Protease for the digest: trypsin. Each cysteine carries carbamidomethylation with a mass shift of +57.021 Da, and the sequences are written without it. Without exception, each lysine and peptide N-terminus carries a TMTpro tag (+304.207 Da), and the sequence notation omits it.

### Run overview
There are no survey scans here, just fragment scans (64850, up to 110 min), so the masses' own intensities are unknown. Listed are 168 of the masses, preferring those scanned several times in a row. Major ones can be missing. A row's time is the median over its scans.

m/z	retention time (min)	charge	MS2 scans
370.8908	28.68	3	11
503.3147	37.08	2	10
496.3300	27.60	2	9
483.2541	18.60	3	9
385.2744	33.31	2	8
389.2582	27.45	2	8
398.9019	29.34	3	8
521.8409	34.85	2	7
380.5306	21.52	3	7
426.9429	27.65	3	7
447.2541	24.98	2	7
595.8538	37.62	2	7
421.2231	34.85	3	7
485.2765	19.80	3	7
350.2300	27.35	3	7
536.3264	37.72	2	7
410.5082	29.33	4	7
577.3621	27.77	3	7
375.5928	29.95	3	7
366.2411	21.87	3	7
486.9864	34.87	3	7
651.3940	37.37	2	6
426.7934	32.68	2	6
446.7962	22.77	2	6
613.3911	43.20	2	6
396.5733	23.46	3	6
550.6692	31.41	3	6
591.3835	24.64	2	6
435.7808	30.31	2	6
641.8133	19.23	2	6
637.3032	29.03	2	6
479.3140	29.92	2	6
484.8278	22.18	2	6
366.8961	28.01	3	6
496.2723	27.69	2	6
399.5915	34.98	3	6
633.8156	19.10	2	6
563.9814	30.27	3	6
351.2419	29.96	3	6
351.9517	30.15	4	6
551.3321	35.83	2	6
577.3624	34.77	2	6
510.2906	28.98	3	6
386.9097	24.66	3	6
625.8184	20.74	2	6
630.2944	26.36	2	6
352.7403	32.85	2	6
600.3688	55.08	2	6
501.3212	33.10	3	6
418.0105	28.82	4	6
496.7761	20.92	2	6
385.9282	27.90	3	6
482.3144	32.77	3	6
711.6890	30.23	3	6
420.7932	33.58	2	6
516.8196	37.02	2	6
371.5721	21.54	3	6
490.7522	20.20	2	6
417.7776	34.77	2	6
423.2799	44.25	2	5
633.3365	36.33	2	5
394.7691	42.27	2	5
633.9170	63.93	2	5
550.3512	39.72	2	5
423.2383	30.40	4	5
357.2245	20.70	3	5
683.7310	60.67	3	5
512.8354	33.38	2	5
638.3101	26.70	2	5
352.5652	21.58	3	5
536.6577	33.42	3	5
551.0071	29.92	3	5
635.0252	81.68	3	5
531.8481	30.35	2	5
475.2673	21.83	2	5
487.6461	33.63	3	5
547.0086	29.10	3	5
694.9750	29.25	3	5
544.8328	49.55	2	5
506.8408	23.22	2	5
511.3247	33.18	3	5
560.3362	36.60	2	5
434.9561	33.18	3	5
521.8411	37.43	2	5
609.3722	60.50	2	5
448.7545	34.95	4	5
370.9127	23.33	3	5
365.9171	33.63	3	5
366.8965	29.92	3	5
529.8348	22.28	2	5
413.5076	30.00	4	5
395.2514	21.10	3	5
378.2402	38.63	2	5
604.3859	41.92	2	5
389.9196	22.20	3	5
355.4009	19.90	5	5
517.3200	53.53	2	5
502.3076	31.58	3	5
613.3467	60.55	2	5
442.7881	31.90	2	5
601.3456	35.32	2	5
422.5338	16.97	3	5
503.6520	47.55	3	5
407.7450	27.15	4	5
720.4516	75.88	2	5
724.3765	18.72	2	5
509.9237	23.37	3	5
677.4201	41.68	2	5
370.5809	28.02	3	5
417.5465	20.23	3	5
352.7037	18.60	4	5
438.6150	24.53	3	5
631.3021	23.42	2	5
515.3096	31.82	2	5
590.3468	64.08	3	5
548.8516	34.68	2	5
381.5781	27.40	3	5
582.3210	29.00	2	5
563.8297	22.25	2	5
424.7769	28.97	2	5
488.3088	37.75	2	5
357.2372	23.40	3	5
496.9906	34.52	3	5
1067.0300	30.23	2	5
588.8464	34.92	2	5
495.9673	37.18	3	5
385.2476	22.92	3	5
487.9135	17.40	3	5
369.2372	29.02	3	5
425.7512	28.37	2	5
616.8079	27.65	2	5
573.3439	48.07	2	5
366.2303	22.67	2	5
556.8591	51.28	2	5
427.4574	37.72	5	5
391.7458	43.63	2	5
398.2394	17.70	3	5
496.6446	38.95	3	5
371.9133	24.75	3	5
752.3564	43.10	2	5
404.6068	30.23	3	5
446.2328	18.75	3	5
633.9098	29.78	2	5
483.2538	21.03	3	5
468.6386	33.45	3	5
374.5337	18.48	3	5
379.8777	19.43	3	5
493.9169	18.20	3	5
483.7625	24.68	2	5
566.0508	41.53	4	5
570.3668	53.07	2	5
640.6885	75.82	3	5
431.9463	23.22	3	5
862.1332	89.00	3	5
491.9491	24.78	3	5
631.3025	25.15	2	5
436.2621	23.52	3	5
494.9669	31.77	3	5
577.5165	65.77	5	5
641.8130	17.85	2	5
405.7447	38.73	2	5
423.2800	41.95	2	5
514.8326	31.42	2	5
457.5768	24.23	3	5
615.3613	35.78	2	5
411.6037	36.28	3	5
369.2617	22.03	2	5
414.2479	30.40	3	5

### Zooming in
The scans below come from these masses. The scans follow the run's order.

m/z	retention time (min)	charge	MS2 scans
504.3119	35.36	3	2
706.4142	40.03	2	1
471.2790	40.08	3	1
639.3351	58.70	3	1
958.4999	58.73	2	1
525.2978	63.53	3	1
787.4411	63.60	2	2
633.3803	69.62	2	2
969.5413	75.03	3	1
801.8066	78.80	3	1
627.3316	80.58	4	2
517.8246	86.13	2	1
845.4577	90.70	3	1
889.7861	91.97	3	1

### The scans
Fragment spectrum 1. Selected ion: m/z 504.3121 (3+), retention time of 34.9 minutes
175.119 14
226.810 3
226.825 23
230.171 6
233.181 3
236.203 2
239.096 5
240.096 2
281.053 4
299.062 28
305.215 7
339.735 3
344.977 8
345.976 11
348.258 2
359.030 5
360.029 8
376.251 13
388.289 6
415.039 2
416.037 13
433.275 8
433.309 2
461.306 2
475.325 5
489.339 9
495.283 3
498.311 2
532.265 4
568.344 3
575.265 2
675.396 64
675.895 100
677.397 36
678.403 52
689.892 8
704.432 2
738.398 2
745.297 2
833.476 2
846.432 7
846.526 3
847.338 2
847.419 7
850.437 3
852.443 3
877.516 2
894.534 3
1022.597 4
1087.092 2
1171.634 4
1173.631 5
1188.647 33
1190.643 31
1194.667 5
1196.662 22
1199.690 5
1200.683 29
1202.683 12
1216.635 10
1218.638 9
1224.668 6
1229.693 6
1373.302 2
Assignment: AIQSEKAR [90%]
Peak annotations:
y(1) 175.119
whole tag 305.215
y(3)^2+ 339.735
a(1) 348.258
b(1) 376.251
b(2) 489.339
p-H2O^3+ 498.311
y(7)^2+ 568.344
b(4) 704.432
b(5) 833.476
y(5)-NH3 877.516
y(5) 894.534
y(6) 1022.597

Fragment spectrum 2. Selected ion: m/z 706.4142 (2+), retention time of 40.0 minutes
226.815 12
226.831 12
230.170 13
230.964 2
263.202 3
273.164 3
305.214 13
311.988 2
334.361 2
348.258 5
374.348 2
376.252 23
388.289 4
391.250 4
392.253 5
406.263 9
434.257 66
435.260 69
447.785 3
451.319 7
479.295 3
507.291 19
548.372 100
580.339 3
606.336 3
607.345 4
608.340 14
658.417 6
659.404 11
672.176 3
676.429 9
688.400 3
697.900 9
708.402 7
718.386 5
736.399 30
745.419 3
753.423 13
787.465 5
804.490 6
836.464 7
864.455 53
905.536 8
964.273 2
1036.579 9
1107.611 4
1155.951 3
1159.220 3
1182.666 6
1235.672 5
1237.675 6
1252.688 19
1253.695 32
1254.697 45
Assignment: AMTQQPK [99%]
Peak annotations:
whole tag 305.214
a(1) 348.258
b(1) 376.252
y(1) 451.319
a(2) 479.295
b(2) 507.291
y(2) 548.372
a(3) 580.339
b(3) 608.340
y(3)-H2O 658.417
y(3)-NH3 659.404
y(3) 676.429
p-NH3^2+ 697.900
a(4) 708.402
b(4)-H2O 718.386
b(4) 736.399
y(4)-NH3 787.465
y(4) 804.490
a(5) 836.464
b(5) 864.455
y(5) 905.536
y(6) 1036.579

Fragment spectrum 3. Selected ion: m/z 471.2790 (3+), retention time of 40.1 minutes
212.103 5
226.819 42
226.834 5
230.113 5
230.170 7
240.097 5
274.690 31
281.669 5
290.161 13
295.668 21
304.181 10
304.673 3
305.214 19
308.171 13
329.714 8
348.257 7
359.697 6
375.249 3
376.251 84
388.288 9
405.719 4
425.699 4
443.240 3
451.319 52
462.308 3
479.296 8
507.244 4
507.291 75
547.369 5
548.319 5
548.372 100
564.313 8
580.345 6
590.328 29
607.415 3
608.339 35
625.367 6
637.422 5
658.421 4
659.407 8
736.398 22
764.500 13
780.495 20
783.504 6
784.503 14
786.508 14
The same neutral mass as scan 2, at another charge and at about the same time. Shared peaks include that scan's b(1), b(2), b(3), b(4), y(1) and y(2).
Assignment: AMTQQPK [99%]
Peak annotations:
internal TQ-H2O 212.103
internal TQ 230.113
y(2)^2+ 274.690
whole tag 305.214
a(1) 348.257
b(1) 376.251
y(1) 451.319
a(2) 479.296
b(2) 507.291
y(2) 548.372
a(3) 580.345
b(3)-H2O 590.328
b(3) 608.339
y(3)-H2O 658.421
y(3)-NH3 659.407
b(4) 736.398

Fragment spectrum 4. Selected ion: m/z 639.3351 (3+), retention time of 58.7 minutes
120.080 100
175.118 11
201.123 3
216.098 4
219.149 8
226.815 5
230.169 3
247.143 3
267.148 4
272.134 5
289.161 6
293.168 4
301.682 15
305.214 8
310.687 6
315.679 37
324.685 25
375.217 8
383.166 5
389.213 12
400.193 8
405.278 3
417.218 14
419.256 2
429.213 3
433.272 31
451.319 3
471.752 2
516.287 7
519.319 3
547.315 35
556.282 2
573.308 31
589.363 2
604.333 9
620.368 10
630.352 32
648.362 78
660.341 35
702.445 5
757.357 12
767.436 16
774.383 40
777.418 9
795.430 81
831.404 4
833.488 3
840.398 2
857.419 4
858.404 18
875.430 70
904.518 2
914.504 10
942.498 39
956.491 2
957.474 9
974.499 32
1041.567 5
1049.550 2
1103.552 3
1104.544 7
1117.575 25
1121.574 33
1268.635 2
Assignment: QNTFFVTNSGVQNR [99%]
Peak annotations:
imm F 120.080
y(1) 175.118
internal VT 201.123
internal NT 216.098
internal FV-CO 219.149
internal FV 247.143
y(2)-NH3 272.134
y(2) 289.161
whole tag 305.214
y(3)-NH3 400.193
a(1) 405.278
y(3) 417.218
y(8)-H2O^2+ 429.213
b(1) 433.272
y(4) 516.287
a(2) 519.319
b(2) 547.315
y(5)-NH3 556.282
y(5) 573.308
a(3) 620.368
b(3)-H2O 630.352
b(3) 648.362
y(6) 660.341
y(7)-NH3 757.357
a(4) 767.436
y(7) 774.383
b(4)-H2O 777.418
b(4) 795.430
y(8)-H2O 857.419
y(8)-NH3 858.404
y(8) 875.430
a(5) 914.504
b(5) 942.498
y(9)-H2O 956.491
y(9)-NH3 957.474
y(9) 974.499
b(6) 1041.567
y(10)-H2O 1103.552
y(10)-NH3 1104.544
y(10) 1121.574
y(11) 1268.635
Probable co-eluting peptide: NLGLMAAER [z=2] - b(3) 589.363, b(4) 702.445, b(5) 833.488, b(6) 904.518

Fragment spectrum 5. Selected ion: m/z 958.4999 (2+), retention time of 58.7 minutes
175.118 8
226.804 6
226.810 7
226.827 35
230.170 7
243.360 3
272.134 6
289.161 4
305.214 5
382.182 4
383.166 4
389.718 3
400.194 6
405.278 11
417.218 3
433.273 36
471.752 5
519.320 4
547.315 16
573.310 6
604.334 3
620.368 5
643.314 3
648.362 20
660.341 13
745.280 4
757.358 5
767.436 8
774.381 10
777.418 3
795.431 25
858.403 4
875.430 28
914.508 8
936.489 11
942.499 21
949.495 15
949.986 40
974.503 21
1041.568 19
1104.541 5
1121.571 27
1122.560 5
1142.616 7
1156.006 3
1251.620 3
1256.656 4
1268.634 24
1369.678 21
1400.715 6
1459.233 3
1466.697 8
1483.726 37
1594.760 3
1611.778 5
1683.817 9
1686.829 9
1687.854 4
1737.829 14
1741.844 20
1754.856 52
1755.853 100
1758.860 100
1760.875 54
Same neutral mass as scan 4, in a different charge state and at about the same time. Shared peaks include that scan's y(3), y(5), y(6), y(7), y(8), y(9), y(10) and y(11).
Assignment: QNTFFVTNSGVQNR [99%]
Peak annotations:
y(1) 175.118
y(2)-NH3 272.134
y(2) 289.161
whole tag 305.214
y(3)-NH3 400.194
a(1) 405.278
y(3) 417.218
b(1) 433.273
a(2) 519.320
b(2) 547.315
y(5) 573.310
a(3) 620.368
y(6)-NH3 643.314
b(3) 648.362
y(6) 660.341
y(7)-NH3 757.358
a(4) 767.436
y(7) 774.381
b(4)-H2O 777.418
b(4) 795.431
y(8)-NH3 858.403
y(8) 875.430
a(5) 914.508
b(5) 942.499
p-H2O^2+ 949.495
p-NH3^2+ 949.986
y(9) 974.503
b(6) 1041.568
y(10)-NH3 1104.541
y(10) 1121.571
b(7) 1142.616
y(11)-NH3 1251.620
b(8) 1256.656
y(11) 1268.634
y(12) 1369.678
b(10) 1400.715
y(13)-NH3 1466.697
y(13) 1483.726

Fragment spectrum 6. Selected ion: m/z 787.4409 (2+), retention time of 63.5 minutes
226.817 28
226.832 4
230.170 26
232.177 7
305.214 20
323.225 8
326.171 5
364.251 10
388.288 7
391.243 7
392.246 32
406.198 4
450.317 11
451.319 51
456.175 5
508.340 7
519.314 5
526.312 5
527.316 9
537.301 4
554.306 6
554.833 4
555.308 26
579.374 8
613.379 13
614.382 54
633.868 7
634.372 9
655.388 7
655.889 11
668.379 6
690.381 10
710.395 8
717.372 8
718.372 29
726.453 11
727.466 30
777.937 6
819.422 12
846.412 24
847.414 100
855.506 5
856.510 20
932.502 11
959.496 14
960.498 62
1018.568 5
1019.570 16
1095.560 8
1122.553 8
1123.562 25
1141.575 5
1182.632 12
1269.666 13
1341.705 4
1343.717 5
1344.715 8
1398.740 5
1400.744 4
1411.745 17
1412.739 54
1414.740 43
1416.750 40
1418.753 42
Assignment: SYYEIYK [99%]
Peak annotations:
whole tag 305.214
a(1) 364.251
b(1) 392.246
internal YEI 406.198
y(1) 451.319
internal YYE 456.175
a(2) 527.316
b(2)-H2O 537.301
b(2) 555.308
y(2) 614.382
a(3) 690.381
b(3) 718.372
y(3) 727.466
a(4) 819.422
b(4) 847.414
y(4) 856.510
a(5) 932.502
b(5) 960.498
y(5) 1019.570
a(6) 1095.560
b(6) 1123.562
y(6) 1182.632

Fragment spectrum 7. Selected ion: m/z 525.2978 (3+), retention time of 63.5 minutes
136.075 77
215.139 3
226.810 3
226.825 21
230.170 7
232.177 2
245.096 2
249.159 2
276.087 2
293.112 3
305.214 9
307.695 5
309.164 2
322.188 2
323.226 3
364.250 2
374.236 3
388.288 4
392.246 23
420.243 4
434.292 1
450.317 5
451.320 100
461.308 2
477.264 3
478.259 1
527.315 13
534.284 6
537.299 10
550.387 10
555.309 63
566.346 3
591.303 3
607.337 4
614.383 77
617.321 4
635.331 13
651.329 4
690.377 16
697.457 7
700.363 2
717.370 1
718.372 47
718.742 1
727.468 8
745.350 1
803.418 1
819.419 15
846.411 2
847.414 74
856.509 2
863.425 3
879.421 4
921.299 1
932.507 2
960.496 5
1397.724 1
Same neutral mass as scan 6, in a different charge state and at about the same time. Recurring here: scan 6's b(2), b(3), b(4), b(5), y(1), y(2), y(3) and y(4).
Assignment: SYYEIYK [99%]
Peak annotations:
imm Y 136.075
internal YE 293.112
whole tag 305.214
y(2)^2+ 307.695
a(1) 364.250
b(1) 392.246
y(4)-NH3^2+ 420.243
y(1)-NH3 434.292
y(1) 451.320
a(2) 527.315
b(2)-H2O 537.299
b(2) 555.309
y(2) 614.383
a(3) 690.377
b(3)-H2O 700.363
b(3) 718.372
y(3) 727.468
a(4) 819.419
b(4) 847.414
y(4) 856.509
a(5) 932.507
b(5) 960.496

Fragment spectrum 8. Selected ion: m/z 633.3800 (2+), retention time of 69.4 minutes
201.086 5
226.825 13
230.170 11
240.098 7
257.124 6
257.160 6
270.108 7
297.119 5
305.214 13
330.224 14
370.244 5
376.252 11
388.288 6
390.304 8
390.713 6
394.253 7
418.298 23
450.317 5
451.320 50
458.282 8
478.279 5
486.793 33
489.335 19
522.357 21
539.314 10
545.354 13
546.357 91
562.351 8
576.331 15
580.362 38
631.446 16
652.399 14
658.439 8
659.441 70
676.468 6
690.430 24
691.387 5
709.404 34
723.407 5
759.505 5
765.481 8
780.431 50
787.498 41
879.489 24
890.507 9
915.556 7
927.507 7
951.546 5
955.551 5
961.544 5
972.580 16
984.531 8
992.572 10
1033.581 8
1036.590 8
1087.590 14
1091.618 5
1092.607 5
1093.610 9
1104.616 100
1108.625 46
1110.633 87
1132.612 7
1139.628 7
Assignment: AAEFGVLVR [90%]
Peak annotations:
y(2)-NH3 257.160
whole tag 305.214
y(3)-NH3 370.244
b(1) 376.252
b(3) 576.331
y(6) 690.430
b(4) 723.407
b(6) 879.489
y(8) 890.507
b(7) 992.572

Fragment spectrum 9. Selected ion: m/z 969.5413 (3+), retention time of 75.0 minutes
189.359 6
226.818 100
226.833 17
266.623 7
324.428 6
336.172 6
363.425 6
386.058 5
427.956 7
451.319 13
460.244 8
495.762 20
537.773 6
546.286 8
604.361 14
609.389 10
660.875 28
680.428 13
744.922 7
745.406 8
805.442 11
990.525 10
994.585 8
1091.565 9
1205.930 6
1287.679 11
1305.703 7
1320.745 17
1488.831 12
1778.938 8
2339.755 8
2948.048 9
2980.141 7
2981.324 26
Assignment: DALSNNATLTLPAPGTANSLAGTK [90%]
Peak annotations:
y(1) 451.319
b(3) 604.361
y(3) 609.389
y(11)^2+ 660.875
y(4) 680.428
y(13)^2+ 744.922
b(5) 805.442
b(7) 990.525
y(7) 994.585
b(8) 1091.565
b(10)-H2O 1287.679
b(10) 1305.703
y(11) 1320.745
y(13) 1488.831

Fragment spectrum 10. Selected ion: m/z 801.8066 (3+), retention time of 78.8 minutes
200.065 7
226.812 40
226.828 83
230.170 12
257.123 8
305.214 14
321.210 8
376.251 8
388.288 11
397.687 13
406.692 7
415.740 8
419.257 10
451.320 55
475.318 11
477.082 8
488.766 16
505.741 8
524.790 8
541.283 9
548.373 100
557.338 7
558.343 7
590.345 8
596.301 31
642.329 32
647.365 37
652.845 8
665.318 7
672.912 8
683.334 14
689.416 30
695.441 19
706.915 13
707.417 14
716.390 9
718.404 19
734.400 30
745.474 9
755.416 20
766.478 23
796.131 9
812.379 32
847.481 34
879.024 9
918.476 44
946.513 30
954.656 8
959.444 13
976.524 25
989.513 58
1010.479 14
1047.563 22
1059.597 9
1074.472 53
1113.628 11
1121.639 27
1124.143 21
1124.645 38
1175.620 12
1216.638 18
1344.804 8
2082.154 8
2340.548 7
Assignment: NLDALDLEFNAKK [99%]
Peak annotations:
whole tag 305.214
b(1) 419.257
y(1) 451.320
b(3) 647.365
y(6)^2+ 672.912
b(4) 718.404
p-NH3^3+ 796.131
y(10)^2+ 879.024
b(6) 946.513
y(3) 954.656
b(7) 1059.597
y(6) 1344.804
Probable co-eluting peptide: SGM[Oxidation]SEFDINIAYLTATGHR [z=3] - y(5) 541.283, b(3) 596.301, y(6) 642.329, b(4) 683.334, y(7) 755.416, b(5) 812.379, y(8) 918.476, b(6) 959.444, y(9) 989.513, b(7) 1074.472, y(11) 1216.638

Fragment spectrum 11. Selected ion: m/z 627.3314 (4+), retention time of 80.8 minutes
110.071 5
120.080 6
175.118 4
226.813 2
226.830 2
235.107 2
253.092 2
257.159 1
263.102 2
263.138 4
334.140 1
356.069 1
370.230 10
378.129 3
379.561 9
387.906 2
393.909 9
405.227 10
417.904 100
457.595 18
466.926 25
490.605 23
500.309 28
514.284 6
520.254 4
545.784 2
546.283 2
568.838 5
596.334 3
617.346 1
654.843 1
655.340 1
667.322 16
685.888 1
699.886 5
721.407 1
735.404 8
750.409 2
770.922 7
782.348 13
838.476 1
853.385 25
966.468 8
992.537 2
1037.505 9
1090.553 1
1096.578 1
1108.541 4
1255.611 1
Assignment: FKDHDFAAIADFDMVR [99%]
Peak annotations:
imm H 110.071
imm F 120.080
y(1) 175.118
internal DF-CO 235.107
internal DH 253.092
y(2)-NH3 257.159
internal DF 263.102
internal DFA 334.140
internal DFD 378.129
b(4)^3+ 379.561
y(3) 405.227
b(5)^3+ 417.904
b(6)^3+ 466.926
b(7)^3+ 490.605
b(3)^2+ 500.309
b(8)^3+ 514.284
y(4) 520.254
b(4)^2+ 568.838
b(5)-H2O^2+ 617.346
y(5) 667.322
b(6)^2+ 699.886
b(7)^2+ 735.404
b(8)^2+ 770.922
y(6) 782.348
y(7) 853.385
y(8) 966.468
y(9) 1037.505
y(10) 1108.541
y(11) 1255.611

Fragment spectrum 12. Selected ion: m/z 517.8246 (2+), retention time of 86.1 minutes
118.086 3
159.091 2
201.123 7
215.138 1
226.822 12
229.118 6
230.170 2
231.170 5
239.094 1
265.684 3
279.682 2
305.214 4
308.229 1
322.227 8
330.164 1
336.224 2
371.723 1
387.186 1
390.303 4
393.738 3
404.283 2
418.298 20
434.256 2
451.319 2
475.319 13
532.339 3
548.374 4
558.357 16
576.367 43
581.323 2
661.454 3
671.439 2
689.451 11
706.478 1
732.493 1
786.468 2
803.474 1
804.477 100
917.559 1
Assignment: LGTIDLV [80%]; LGTLDIV [10%]
Leucine and isoleucine cannot be told apart here.
Peak annotations (first sequence):
y(1) 118.086
internal ID-CO 201.123
internal TI 215.138
internal ID 229.118
y(2) 231.170
whole tag 305.214
internal TID 330.164
internal GTID 387.186
a(1) 390.303
b(1) 418.298
b(2) 475.319
a(3) 548.374
b(3)-H2O 558.357
b(3) 576.367
a(4) 661.454
b(4)-H2O 671.439
b(4) 689.451
b(5)-H2O 786.468
b(5) 804.477
b(6) 917.559

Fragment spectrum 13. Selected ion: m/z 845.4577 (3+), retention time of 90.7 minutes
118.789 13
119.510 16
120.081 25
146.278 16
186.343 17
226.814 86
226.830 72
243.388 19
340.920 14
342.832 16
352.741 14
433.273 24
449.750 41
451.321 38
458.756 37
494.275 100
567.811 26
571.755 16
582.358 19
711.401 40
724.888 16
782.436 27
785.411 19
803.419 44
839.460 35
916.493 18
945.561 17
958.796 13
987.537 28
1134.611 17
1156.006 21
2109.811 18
Assignment: QPDGTIAFVVDFTGAEMK [90%]
Peak annotations:
imm F 120.081
b(1) 433.273
y(1) 451.321
y(2) 582.358
y(3) 711.401
y(4) 782.436
b(5)-H2O 785.411
b(5) 803.419
y(5) 839.460
b(6) 916.493
b(7) 987.537
b(8) 1134.611

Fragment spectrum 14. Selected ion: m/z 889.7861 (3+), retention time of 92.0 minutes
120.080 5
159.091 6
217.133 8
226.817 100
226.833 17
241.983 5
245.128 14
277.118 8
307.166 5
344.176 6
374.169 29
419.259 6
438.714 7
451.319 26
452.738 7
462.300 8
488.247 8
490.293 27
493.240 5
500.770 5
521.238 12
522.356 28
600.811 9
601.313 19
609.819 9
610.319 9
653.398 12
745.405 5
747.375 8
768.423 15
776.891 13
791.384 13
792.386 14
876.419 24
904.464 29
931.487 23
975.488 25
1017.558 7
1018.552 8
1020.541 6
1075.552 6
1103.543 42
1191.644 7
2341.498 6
Assignment: NAPCEVQPFEFIYDMAK [99%]
Peak annotations:
imm F 120.080
internal PFE 374.169
b(1) 419.259
y(1) 451.319
a(2) 462.300
b(2) 490.293
internal PFEF 521.238
y(2) 522.356
y(3) 653.398
b(4) 747.375
y(4) 768.423
b(5) 876.419
y(5) 931.487
b(6) 975.488
a(7) 1075.552
b(7) 1103.543
y(7) 1191.644

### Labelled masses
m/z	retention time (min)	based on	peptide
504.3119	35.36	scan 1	AIQSEKAR
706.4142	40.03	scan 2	AMTQQPK
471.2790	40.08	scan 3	AMTQQPK
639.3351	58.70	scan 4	QNTFFVTNSGVQNR
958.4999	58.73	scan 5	QNTFFVTNSGVQNR
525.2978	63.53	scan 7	SYYEIYK
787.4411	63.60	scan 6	SYYEIYK
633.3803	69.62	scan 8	AAEFGVLVR
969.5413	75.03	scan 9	DALSNNATLTLPAPGTANSLAGTK
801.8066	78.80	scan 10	NLDALDLEFNAKK
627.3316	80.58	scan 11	FKDHDFAAIADFDMVR
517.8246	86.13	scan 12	LGTIDLV (I or L uncertain)
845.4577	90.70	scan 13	QPDGTIAFVVDFTGAEMK
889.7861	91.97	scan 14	NAPCEVQPFEFIYDMAK